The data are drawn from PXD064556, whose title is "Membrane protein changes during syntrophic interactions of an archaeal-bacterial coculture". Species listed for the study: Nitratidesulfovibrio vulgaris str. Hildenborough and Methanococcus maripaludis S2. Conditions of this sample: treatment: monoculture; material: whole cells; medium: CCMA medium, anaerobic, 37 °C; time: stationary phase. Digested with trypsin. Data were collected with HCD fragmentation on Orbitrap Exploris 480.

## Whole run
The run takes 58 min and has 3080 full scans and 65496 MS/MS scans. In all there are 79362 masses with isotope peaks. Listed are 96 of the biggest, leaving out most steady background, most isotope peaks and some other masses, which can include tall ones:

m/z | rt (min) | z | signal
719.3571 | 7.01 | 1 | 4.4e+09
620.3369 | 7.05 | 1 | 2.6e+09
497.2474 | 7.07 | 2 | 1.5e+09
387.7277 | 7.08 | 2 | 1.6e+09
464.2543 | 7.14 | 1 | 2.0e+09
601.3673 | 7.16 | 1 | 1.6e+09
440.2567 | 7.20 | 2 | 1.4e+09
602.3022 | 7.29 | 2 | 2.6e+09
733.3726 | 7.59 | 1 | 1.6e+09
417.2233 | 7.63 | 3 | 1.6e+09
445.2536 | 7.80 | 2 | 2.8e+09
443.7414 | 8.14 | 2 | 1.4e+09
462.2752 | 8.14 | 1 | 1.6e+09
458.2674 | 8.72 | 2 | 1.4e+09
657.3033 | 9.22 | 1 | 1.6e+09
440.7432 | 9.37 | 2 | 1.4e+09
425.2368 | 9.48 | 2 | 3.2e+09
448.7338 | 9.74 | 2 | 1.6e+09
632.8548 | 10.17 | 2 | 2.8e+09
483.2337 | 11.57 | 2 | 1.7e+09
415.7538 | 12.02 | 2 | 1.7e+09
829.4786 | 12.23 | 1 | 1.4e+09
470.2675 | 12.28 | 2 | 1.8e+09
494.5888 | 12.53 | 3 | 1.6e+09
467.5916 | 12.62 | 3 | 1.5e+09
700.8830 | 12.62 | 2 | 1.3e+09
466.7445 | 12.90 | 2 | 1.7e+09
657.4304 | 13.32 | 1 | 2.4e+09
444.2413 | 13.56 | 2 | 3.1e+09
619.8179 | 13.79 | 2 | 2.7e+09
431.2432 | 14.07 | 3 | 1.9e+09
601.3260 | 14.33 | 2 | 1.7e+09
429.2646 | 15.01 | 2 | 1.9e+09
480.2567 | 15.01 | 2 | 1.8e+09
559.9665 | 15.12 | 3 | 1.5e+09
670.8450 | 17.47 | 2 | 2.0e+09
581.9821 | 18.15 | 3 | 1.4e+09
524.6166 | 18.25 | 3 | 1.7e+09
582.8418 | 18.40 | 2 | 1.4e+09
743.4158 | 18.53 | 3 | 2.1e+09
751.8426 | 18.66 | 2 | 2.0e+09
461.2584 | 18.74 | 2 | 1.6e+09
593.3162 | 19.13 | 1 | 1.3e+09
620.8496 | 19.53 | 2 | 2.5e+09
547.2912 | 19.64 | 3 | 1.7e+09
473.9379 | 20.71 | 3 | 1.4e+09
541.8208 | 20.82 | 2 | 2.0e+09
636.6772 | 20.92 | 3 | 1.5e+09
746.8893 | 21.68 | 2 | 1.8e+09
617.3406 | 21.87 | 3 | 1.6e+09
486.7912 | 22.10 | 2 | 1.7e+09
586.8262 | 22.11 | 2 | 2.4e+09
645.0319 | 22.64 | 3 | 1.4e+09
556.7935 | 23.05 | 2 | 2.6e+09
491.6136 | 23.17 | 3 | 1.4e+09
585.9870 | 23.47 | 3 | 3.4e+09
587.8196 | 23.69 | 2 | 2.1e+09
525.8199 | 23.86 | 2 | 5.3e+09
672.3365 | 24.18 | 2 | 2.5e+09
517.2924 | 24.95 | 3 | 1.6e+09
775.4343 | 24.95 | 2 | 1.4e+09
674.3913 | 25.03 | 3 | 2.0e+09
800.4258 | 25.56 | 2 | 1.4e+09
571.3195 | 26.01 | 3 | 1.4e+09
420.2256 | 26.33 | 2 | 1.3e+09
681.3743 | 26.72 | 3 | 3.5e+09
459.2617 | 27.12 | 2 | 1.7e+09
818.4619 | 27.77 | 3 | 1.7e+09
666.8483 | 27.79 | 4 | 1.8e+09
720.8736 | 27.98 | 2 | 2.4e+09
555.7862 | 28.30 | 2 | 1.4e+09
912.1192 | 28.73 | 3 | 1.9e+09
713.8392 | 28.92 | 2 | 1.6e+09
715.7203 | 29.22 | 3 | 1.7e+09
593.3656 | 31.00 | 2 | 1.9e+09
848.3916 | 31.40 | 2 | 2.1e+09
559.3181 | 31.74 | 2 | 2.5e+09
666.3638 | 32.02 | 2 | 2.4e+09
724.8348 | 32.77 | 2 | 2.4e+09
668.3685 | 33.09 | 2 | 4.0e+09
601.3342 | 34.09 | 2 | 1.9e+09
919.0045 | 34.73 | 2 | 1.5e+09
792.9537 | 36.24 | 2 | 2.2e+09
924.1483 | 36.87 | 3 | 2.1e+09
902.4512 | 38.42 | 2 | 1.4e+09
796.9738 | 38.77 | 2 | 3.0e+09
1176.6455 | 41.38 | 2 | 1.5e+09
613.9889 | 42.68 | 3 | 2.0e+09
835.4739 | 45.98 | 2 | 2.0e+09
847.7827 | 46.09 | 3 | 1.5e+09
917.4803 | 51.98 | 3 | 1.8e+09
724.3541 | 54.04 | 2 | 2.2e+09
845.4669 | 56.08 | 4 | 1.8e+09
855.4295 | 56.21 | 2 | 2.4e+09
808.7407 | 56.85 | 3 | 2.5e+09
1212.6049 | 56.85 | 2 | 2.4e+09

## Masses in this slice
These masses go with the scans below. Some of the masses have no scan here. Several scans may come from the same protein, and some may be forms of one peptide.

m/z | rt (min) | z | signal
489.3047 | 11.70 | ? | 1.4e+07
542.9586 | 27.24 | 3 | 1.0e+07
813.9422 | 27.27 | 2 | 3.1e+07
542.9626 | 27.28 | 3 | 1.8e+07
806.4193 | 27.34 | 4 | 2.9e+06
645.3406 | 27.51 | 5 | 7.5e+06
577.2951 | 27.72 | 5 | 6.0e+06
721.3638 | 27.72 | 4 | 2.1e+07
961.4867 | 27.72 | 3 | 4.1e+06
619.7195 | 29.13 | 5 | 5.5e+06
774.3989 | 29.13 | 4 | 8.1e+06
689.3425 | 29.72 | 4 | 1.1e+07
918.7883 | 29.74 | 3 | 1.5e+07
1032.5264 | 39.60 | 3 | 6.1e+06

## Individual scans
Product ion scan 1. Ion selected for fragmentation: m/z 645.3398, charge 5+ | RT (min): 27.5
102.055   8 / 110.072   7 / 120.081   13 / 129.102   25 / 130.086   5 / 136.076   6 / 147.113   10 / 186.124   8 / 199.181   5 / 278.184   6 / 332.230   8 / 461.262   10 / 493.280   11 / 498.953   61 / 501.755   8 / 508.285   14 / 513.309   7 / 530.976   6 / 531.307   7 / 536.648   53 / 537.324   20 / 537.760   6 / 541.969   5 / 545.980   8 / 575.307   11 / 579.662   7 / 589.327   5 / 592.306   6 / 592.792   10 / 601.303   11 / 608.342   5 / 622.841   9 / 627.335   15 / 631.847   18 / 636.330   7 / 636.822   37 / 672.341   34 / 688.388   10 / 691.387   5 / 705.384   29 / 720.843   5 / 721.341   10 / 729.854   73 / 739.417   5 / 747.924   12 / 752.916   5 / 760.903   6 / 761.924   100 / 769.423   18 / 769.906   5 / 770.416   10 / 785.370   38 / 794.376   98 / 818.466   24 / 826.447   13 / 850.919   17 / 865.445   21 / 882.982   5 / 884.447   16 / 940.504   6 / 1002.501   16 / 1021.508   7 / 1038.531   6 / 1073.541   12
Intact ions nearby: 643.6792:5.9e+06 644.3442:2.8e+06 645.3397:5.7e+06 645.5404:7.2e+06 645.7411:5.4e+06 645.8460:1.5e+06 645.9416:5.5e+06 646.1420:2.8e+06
Matched peaks: 102.055 imm E, 110.072 imm H, 120.081 imm F, 129.102 y1-18, 130.086 y1-17, 147.113 y1, 186.124 internal GK, 332.230 y3, 501.755 y9^2, 508.285 b13^3, 545.980 b14^3, 575.307 b10^2, 592.792 y11-17^2, 601.303 y11^2, 608.342 y5, 622.841 b11-18^2, 627.335 b16^3, 631.847 b11^2, 636.822 y12^2, 672.341 y13^2, 705.384 b12^2, 720.843 y14-18^2, 721.341 y14-17^2, 729.854 y14^2, 752.916 b13-18^2, 761.924 b13^2, 769.423 b7, 785.370 y15-18^2, 794.376 y15^2, 818.466 b14^2, 850.919 y16^2, 865.445 y8, 882.982 b15^2, 884.447 b8, 940.504 b16^2, 1002.501 y9, 1021.508 b9, 1073.541 y10
Interpretation: ALREIADDHKLFLIEDAAQAHGAEFEGKK
Certainty: high

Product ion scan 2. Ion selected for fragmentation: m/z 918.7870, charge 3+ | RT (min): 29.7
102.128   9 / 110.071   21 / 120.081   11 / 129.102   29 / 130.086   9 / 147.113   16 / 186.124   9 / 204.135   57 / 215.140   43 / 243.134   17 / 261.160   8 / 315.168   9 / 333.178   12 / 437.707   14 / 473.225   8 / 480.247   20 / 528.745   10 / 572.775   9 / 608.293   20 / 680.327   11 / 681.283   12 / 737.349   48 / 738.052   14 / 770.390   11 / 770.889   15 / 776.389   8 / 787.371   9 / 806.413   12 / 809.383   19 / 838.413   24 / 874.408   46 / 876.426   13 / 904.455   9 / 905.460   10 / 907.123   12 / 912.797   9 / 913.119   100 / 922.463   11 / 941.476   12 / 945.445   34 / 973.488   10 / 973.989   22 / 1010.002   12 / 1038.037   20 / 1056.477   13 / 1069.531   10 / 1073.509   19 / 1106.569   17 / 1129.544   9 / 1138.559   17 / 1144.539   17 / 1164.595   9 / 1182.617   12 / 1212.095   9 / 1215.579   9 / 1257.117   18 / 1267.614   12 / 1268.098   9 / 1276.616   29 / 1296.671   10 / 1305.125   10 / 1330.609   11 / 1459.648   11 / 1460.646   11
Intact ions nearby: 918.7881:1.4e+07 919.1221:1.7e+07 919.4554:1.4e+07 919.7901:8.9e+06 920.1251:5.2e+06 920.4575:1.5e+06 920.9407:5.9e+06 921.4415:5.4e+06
Matched peaks: 110.071 imm H, 120.081 imm F, 129.102 y1-18, 130.086 y1-17, 147.113 y1, 186.124 y2-18, 204.135 y2, 215.140 a2, 243.134 b2, 261.160 internal LF, 315.168 y3-18, 333.178 y3, 437.707 y8^2, 473.225 y9^2, 480.247 y4, 528.745 y10-17^2, 572.775 y11^2, 608.293 y12^2, 680.327 y6, 681.283 b6, 737.349 y7, 770.390 b13^2, 770.889 b13^2 M+1, 809.383 b7, 874.408 y8, 904.455 b8-18, 905.460 b16^2, 922.463 b8, 945.445 y9, 973.488 y18^2, 973.989 y18^2 M+1, 1056.477 y10-17, 1069.531 b9, 1073.509 y10, 1129.544 b21-17^2, 1144.539 y11, 1182.617 b10, 1212.095 y22-18^2, 1215.579 y12, 1330.609 y13, 1459.648 y14, 1460.646 y14 M+1
Interpretation: EIADDHKLFLIEDAAQAHGAEFEGK
Certainty: high

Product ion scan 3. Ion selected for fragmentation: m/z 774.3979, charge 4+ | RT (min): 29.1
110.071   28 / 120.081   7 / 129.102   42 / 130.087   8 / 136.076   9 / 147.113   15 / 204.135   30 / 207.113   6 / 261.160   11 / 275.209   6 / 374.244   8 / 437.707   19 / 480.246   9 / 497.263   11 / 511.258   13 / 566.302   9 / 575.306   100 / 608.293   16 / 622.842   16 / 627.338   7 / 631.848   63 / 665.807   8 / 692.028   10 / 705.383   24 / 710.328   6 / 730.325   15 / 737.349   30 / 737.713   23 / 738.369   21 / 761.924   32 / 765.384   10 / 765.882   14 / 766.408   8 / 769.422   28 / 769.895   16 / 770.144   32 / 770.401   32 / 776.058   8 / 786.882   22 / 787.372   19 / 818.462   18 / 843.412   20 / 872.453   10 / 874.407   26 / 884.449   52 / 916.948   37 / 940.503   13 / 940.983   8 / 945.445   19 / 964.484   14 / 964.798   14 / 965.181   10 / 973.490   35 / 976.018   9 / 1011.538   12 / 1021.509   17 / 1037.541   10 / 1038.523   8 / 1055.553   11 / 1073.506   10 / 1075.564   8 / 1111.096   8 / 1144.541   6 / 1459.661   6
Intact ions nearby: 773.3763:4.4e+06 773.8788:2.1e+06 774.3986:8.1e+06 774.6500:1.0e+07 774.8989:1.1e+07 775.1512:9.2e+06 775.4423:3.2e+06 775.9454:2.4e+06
Against scan 1, this peptide measures about 128.10 Da lighter. Shared peaks include that scan's b10^2, b11^2, b12^2, b13^2, b14^2, b16^2, b16^3 and y1. Shifted by that mass, divided by the ion's charge: scan 1's y3 to 204.135 (y2 here), y5 to 480.246 (y4 here), y8 to 737.349 (y7 here), y9 to 874.407 (y8 here), y9^2 to 437.707 (y8^2 here).
Matched peaks: 110.071 imm H, 120.081 imm F, 129.102 y1-18, 130.087 y1-17, 147.113 y1, 204.135 y2, 261.160 internal LF, 374.244 internal LFL, 437.707 y8^2, 480.246 y4, 511.258 b9^2, 566.302 b10-18^2, 575.306 b10^2, 608.293 y12^2, 622.842 b11-18^2, 627.338 b16^3, 631.848 b11^2, 665.807 y13^2, 692.028 y19^3, 705.383 b12^2, 730.325 y14^2, 737.349 y7, 737.713 y20^3, 761.924 b13^2, 769.422 b7, 769.895 p-18^4, 770.144 p-17^4, 770.401 p-17^4 M+1, 776.058 y21^3, 818.462 b14^2, 843.412 y16^2, 872.453 b24^3, 874.407 y8, 884.449 b8, 916.948 y17^2, 940.503 b16^2, 945.445 y9, 964.484 b26^3, 973.490 y18^2, 976.018 b17^2, 1011.538 b18^2, 1021.509 b9, 1037.541 y19^2, 1073.506 y10, 1075.564 b19^2, 1111.096 b20^2, 1144.541 y11, 1459.661 y14
Interpretation: ALREIADDHKLFLIEDAAQAHGAEFEGK
Certainty: high

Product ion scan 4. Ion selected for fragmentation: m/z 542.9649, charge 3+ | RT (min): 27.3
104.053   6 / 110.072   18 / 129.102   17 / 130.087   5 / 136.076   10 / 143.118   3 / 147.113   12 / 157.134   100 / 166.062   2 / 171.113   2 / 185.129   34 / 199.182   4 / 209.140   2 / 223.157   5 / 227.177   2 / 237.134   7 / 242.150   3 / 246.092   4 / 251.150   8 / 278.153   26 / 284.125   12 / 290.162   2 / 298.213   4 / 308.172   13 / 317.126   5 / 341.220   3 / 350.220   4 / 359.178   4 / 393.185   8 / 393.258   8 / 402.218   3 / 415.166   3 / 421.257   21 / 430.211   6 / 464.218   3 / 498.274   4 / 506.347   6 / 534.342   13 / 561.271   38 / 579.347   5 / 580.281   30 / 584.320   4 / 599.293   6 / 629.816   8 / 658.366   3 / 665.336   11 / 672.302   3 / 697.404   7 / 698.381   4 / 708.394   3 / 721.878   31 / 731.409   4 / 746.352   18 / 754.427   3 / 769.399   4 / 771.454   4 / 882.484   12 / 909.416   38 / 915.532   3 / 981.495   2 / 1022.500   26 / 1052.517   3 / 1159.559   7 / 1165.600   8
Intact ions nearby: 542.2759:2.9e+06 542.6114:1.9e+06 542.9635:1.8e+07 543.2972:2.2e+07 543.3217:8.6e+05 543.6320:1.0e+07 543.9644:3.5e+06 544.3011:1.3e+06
Matched peaks: 104.053 imm M, 110.072 imm H, 129.102 y1-18, 130.087 y1-17, 136.076 imm Y, 143.118 internal AV-28, 147.113 y1, 157.134 a2, 171.113 internal AV, 185.129 b2, 199.182 internal II-28, 209.140 internal VH-28, 223.157 internal HL-28, 227.177 internal II, 237.134 internal VH, 251.150 internal HL, 278.153 y2, 284.125 internal PAD, 298.213 b3, 308.172 internal AVH, 350.220 internal VHL, 393.185 y3, 415.166 internal PADM, 421.257 internal IAVH, 464.218 y4, 561.271 y5, 580.281 y10^2, 629.816 y11^2, 665.336 y12^2, 672.302 y6-17, 721.878 y13^2, 746.352 y7, 909.416 y8, 1022.500 y9, 1159.559 y10
Interpretation: AIIAVHLYGQPADMK
Certainty: high

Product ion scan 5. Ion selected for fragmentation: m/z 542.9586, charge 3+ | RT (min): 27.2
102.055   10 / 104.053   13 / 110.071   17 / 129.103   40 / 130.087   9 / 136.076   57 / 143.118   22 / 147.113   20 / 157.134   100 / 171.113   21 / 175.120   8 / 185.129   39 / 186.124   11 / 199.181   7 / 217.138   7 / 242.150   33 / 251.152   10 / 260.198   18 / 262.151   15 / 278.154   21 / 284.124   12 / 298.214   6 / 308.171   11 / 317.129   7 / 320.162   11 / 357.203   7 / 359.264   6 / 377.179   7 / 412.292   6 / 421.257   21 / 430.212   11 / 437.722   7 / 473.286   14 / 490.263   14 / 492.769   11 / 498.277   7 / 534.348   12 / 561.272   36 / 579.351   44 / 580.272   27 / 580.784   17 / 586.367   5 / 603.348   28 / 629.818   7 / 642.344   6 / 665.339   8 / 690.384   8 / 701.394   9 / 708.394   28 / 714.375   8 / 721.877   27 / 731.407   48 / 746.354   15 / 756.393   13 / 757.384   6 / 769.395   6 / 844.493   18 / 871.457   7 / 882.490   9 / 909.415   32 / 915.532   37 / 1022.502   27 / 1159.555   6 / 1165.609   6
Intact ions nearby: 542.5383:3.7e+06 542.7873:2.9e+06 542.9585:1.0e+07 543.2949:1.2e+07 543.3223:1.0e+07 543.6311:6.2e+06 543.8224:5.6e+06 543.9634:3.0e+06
Same precursor as scan 4 and at about the same time. The peaks in common include that scan's y5, y7, y8, y9, y10, y11^2, y12^2 and y13^2.
Matched peaks: 104.053 imm M, 110.071 imm H, 129.103 y1-18, 130.087 y1-17, 136.076 imm Y, 143.118 internal AV-28, 147.113 y1, 157.134 a2, 171.113 internal AV, 185.129 b2, 251.152 internal HL, 278.154 y2, 284.124 internal PAD, 298.214 b3, 308.171 internal AVH, 421.257 internal IAVH, 561.272 y5, 629.818 y11^2, 665.339 y12^2, 721.877 y13^2, 746.354 y7, 909.415 y8, 1022.502 y9, 1159.555 y10
Interpretation: AIIAVHLYGQPADMK
Certainty: fairly high

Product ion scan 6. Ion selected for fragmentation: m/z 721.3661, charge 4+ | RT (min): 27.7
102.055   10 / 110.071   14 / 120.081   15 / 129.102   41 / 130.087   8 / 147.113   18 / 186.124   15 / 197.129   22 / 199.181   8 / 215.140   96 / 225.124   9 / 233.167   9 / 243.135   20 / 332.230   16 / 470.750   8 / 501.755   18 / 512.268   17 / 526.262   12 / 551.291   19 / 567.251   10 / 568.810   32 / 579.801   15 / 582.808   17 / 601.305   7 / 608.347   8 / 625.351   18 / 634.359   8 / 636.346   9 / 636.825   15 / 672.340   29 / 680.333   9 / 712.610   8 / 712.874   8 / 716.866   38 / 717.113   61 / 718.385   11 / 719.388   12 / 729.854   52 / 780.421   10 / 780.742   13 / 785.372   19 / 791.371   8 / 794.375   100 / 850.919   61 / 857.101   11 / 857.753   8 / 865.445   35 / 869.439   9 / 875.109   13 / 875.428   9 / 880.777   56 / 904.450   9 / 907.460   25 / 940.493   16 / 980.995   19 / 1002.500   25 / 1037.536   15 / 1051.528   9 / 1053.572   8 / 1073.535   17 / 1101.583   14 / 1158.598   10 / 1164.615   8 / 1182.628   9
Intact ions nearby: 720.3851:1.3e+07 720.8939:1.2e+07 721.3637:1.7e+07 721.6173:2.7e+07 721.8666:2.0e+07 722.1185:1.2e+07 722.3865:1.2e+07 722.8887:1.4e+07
Compared with scan 2, the neutral mass is about 128.10 Da heavier. The peaks in common include that scan's b2, b10 and y1. Moved by the same mass, divided by the ion's charge: scan 2's y2 to 332.230 (y3 here), y4 to 608.347 (y5 here), y7 to 865.445 (y8 here), y8 to 1002.500 (y9 here), y8^2 to 501.755 (y9^2 here).
Matched peaks: 102.055 a1, 110.071 imm H, 120.081 imm F, 129.102 y1-18, 130.087 y1-17, 147.113 y1, 186.124 internal GK, 215.140 a2, 225.124 b2-18, 243.135 b2, 332.230 y3, 501.755 y9^2, 526.262 b9-18^2, 582.808 b10-18^2, 601.305 y11^2, 608.347 y5, 636.825 y12^2, 672.340 y13^2, 712.874 b12^2, 716.866 p-18^4, 717.113 p-17^4, 729.854 y14^2, 785.372 y15-18^2, 791.371 b7-18, 794.375 y15^2, 850.919 y16^2, 857.101 y23^3, 865.445 y8, 880.777 y24^3, 904.450 b8-18, 907.460 y17^2, 980.995 y18^2, 1002.500 y9, 1037.536 y19^2, 1051.528 b9-18, 1073.535 y10, 1101.583 y20^2, 1164.615 b10-18, 1182.628 b10
Interpretation: EIADDHKLFLIEDAAQAHGAEFEGKK
Certainty: high

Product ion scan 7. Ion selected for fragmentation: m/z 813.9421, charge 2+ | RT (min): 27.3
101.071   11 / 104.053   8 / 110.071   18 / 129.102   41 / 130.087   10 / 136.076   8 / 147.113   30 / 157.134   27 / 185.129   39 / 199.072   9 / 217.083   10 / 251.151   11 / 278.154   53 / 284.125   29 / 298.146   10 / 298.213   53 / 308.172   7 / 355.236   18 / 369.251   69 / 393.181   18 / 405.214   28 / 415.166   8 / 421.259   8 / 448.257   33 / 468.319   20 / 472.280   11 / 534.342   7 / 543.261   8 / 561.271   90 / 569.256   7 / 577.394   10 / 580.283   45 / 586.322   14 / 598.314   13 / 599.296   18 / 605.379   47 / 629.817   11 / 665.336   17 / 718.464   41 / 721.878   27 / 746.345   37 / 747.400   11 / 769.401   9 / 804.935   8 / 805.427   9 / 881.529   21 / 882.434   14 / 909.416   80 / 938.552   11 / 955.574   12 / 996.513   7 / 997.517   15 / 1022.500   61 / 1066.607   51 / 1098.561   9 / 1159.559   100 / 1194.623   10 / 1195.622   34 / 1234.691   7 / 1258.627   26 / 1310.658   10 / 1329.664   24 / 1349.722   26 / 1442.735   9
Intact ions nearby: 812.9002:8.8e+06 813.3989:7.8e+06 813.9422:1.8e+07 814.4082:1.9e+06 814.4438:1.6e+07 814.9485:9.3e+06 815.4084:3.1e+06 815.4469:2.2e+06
The same neutral mass as scan 4, in a different charge state and at about the same time. The peaks in common include that scan's y7, y8, y9, y10, y10^2, y11^2, y12^2 and y13^2.
Matched peaks: 101.071 imm Q, 104.053 imm M, 110.071 imm H, 129.102 y1-18, 130.087 y1-17, 136.076 imm Y, 147.113 y1, 157.134 a2, 185.129 b2, 251.151 internal HL, 278.154 y2, 284.125 internal PAD, 298.213 b3, 308.172 internal AVH, 369.251 b4, 393.181 y3, 415.166 internal PADM, 421.259 internal IAVH, 468.319 b5, 543.261 y5-18, 561.271 y5, 580.283 y10^2, 605.379 b6, 629.817 y11^2, 665.336 y12^2, 718.464 b7, 721.878 y13^2, 746.345 y7, 804.935 p-18^2, 805.427 p-17^2, 881.529 b8, 909.416 y8, 938.552 b9, 1022.500 y9, 1066.607 b10, 1159.559 y10, 1234.691 b12, 1258.627 y11, 1329.664 y12, 1349.722 b13
Interpretation: AIIAVHLYGQPADMK
Certainty: high

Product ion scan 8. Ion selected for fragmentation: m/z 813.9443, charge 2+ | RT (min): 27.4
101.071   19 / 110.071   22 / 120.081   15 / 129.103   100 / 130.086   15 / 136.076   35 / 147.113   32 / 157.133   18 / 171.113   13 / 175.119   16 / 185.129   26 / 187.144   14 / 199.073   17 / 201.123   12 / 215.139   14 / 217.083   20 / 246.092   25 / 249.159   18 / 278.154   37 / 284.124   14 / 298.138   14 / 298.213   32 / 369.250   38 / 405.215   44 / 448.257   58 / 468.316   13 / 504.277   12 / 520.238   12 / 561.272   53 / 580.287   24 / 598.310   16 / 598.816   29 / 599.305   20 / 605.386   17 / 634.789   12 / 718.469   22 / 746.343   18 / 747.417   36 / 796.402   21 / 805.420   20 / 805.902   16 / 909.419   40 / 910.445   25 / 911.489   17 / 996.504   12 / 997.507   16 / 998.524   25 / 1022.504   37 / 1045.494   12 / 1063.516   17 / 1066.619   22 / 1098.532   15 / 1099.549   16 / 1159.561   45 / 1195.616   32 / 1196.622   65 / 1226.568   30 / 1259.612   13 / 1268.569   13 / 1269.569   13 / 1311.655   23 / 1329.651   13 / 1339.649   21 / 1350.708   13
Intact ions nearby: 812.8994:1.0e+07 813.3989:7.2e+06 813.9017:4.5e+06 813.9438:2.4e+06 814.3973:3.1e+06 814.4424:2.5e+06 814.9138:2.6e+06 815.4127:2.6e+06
The same neutral mass as scan 4, in a different charge state and at about the same time. The peaks in common include that scan's y1, y2, y5, y7, y8, y9, y10 and y10^2.
Matched peaks: 101.071 imm Q, 110.071 imm H, 129.103 y1-18, 130.086 y1-17, 136.076 imm Y, 147.113 y1, 157.133 a2, 185.129 b2, 278.154 y2, 284.124 internal PAD, 298.213 b3, 369.250 b4, 468.316 b5, 561.272 y5, 580.287 y10^2, 605.386 b6, 718.469 b7, 746.343 y7, 805.420 p-17^2, 909.419 y8, 1022.504 y9, 1066.619 b10, 1159.561 y10, 1311.655 y12-18, 1329.651 y12
Interpretation: AIIAVHLYGQPADMK
Certainty: high

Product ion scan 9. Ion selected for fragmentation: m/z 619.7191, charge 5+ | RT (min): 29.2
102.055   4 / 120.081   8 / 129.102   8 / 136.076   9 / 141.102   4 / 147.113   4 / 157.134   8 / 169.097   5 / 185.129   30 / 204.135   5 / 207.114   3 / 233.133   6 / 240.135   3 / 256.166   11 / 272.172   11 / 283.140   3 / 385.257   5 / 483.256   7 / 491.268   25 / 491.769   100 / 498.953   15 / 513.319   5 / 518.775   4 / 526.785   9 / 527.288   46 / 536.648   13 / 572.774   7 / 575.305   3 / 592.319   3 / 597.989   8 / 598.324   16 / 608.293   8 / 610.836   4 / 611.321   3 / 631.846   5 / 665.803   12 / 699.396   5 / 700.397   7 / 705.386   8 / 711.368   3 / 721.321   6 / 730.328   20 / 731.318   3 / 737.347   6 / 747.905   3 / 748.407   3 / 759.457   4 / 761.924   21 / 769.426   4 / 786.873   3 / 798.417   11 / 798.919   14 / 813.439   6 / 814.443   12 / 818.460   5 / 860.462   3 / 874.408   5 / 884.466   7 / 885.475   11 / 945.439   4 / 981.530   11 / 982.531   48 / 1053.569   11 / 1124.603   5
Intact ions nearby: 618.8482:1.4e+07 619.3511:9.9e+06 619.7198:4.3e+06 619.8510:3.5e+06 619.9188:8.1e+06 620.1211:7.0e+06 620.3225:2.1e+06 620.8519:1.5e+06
The same neutral mass as scan 3, in a different charge state and at about the same time. The peaks in common include scan 3's y1, y2, y7, y8, y9, y12^2, y13^2 and y14^2.
Matched peaks: 102.055 imm E, 120.081 imm F, 129.102 y1-18, 147.113 y1, 157.134 a2, 185.129 b2, 204.135 y2, 572.774 y11^2, 575.305 b10^2, 608.293 y12^2, 631.846 b11^2, 665.803 y13^2, 705.386 b12^2, 721.321 y14-18^2, 730.328 y14^2, 737.347 y7, 761.924 b13^2, 769.426 b7, 786.873 y15^2, 818.460 b14^2, 874.408 y8, 945.439 y9
Interpretation: ALREIADDHKLFLIEDAAQAHGAEFEGK
Certainty: high
Apparently also in the isolation window: LAAPANWQLPR, 2+, precursor 618.85. Ions: 256.166 b3, 272.172 y2, 385.257 y3, 513.319 y4, 699.396 y5, 813.439 y6, 981.530 y8

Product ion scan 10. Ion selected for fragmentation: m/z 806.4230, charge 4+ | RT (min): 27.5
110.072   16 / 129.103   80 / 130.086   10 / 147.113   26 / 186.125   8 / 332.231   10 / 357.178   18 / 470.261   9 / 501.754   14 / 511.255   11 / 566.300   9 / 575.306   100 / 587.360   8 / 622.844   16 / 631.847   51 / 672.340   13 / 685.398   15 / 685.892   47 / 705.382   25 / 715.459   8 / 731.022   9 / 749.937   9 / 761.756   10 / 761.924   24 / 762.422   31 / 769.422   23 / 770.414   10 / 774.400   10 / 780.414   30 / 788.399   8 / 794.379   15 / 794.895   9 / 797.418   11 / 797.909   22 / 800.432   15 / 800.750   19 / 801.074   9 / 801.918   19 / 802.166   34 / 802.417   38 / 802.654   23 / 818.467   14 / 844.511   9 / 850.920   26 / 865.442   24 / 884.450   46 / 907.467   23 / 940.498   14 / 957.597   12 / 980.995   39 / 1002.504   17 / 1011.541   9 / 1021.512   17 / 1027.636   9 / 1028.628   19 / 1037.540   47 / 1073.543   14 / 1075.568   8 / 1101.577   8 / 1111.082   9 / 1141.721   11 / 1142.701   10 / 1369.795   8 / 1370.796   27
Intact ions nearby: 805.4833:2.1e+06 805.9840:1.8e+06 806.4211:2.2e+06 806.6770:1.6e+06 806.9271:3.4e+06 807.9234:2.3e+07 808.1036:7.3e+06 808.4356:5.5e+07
The same neutral mass as scan 1, in a different charge state and at about the same time. Recurring here: scan 1's y3, y8, y9, y9^2, y10, y13^2, y15^2 and y16^2.
Matched peaks: 110.072 imm H, 129.103 y1-18, 130.086 y1-17, 147.113 y1, 186.125 internal GK, 332.231 y3, 501.754 y9^2, 511.255 b9^2, 566.300 b10-18^2, 575.306 b10^2, 622.844 b11-18^2, 631.847 b11^2, 672.340 y13^2, 705.382 b12^2, 761.924 b13^2, 762.422 b13^2 M+1, 769.422 b7, 780.414 y21^3, 794.379 y15^2, 801.918 p-18^4, 802.166 p-17^4, 802.417 p-17^4 M+1, 818.467 b14^2, 850.920 y16^2, 865.442 y8, 884.450 b8, 907.467 y17^2, 940.498 b16^2, 980.995 y18^2, 1002.504 y9, 1011.541 b18^2, 1021.512 b9, 1037.540 y19^2, 1073.543 y10, 1075.568 b19^2, 1101.577 y20^2, 1111.082 b20^2
Interpretation: ALREIADDHKLFLIEDAAQAHGAEFEGKK
Certainty: high

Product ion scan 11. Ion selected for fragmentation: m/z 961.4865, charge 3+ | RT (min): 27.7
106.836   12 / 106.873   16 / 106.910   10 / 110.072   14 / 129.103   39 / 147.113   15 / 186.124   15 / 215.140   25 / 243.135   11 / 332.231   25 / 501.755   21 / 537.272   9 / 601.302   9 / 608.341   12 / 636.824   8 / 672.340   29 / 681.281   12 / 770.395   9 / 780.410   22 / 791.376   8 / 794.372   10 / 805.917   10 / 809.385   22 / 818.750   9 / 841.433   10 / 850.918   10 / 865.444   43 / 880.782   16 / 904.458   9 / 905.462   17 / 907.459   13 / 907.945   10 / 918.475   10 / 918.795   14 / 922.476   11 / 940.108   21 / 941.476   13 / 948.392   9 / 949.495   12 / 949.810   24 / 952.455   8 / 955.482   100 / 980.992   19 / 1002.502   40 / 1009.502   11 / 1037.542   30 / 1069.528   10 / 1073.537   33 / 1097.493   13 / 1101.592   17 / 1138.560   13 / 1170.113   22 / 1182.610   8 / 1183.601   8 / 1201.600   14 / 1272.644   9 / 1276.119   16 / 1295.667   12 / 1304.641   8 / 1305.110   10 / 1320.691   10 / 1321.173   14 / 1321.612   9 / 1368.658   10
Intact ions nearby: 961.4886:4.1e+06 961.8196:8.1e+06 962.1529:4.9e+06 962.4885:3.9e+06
The same neutral mass as scan 6, at another charge and at about the same time. The peaks in common include that scan's y12^2, y13^2, y15^2, y16^2, y17^2, y18^2, y19^2 and y20^2.
Matched peaks: 110.072 imm H, 129.103 y1-18, 147.113 y1, 186.124 internal GK, 215.140 a2, 243.135 b2, 332.231 y3, 501.755 y9^2, 537.272 y10^2, 601.302 y11^2, 608.341 y5, 636.824 y12^2, 672.340 y13^2, 681.281 b6, 770.395 b13^2, 791.376 b7-18, 794.372 y15^2, 805.917 b14^2, 809.385 b7, 841.433 b15^2, 850.918 y16^2, 865.444 y8, 904.458 b8-18, 905.462 b16^2, 907.459 y17^2, 918.475 y25^3, 922.476 b8, 955.482 p-18^3, 980.992 y18^2, 1002.502 y9, 1009.502 b18^2, 1037.542 y19^2, 1069.528 b9, 1073.537 y10, 1101.592 y20^2, 1170.113 y21^2, 1182.610 b10, 1183.601 y11-18, 1201.600 y11, 1272.644 y12, 1276.119 b23^2, 1304.641 b24^2, 1368.658 b25^2
Interpretation: EIADDHKLFLIEDAAQAHGAEFEGKK
Certainty: high

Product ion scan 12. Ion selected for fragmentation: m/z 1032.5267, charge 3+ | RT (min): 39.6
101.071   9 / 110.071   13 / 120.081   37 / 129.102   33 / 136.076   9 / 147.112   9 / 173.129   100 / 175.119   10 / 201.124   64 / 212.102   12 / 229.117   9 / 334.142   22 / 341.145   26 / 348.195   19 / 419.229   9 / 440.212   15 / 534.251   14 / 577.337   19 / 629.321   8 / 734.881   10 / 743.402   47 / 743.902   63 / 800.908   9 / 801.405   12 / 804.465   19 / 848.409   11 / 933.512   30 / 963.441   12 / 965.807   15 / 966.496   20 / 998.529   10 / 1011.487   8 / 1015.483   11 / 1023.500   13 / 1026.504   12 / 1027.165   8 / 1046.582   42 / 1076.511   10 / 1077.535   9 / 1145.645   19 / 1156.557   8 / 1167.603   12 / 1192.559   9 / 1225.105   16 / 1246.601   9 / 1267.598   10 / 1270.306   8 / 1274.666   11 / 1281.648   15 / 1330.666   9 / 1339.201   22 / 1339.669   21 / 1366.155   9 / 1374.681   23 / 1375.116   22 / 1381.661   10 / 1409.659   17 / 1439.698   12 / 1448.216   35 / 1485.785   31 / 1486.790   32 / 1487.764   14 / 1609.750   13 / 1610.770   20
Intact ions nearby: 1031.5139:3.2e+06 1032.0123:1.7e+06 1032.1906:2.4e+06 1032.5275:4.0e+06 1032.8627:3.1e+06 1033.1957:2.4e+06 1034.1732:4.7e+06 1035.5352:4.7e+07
Matched peaks: 120.081 imm F, 129.102 y1-18, 147.112 y1, 173.129 a2, 201.124 b2, 212.102 internal PN, 229.117 internal DI, 334.142 internal FAD, 341.145 internal PNE, 348.195 b3, 419.229 b4, 440.212 internal IDPN, 534.251 b5, 577.337 y5, 629.321 b6-18, 734.881 y13-17^2, 743.402 y13^2, 743.902 y13^2 M+1, 800.908 y14^2, 801.405 y14^2 M+1, 804.465 y7, 933.512 y8, 965.807 y25^3, 1026.504 p-18^3, 1046.582 y9, 1145.645 y10, 1167.603 y20^2, 1225.105 y21^2, 1267.598 b11, 1281.648 y22^2, 1330.666 y23-17^2, 1366.155 y24-17^2, 1374.681 y24^2, 1439.698 y25-17^2, 1448.216 y25^2, 1485.785 y13, 1486.790 y13 M+1, 1610.770 b14
Interpretation: TVFADIDEKTFN[Deamidated]IDPNEVLENINSKTK
Certainty: very low
Also possible: TVFADIDEKTFNIDPN[Deamidated]EVLENINSKTK [very low]
The fragments leave the site open.

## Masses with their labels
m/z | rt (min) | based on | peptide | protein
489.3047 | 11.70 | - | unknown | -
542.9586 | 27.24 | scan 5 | AIIAVHLYGQPADMK | aspB-like1
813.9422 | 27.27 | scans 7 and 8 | AIIAVHLYGQPADMK | aspB-like1
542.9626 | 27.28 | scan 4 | AIIAVHLYGQPADMK | aspB-like1
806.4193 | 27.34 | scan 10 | ALREIADDHKLFLIEDAAQAHGAEFEGKK | aspB-like1
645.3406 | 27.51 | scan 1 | ALREIADDHKLFLIEDAAQAHGAEFEGKK | aspB-like1
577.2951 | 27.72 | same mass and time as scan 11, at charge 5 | EIADDHKLFLIEDAAQAHGAEFEGKK | aspB-like1
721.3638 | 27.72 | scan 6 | EIADDHKLFLIEDAAQAHGAEFEGKK | aspB-like1
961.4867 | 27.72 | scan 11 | EIADDHKLFLIEDAAQAHGAEFEGKK | aspB-like1
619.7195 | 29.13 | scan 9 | ALREIADDHKLFLIEDAAQAHGAEFEGK | aspB-like1
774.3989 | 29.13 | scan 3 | ALREIADDHKLFLIEDAAQAHGAEFEGK | aspB-like1
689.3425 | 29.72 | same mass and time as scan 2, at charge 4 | EIADDHKLFLIEDAAQAHGAEFEGK | aspB-like1
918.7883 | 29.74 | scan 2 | EIADDHKLFLIEDAAQAHGAEFEGK | aspB-like1
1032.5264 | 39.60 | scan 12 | TVFADIDEKTFN[Deamidated]IDPNEVLENINSKTK (only a guess) | aspB-like1, if the peptide is right

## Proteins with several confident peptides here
- Scans 1, 2, 3, 4, 5, 6, 7, 8, 9, 10 and 11: 5 peptides of DegT/DnrJ/EryC1/StrS aminotransferase (aspB-like1, Q6M0C0). These scans cover residues 121-164 of its 367 residues. Scan 12 may belong here too.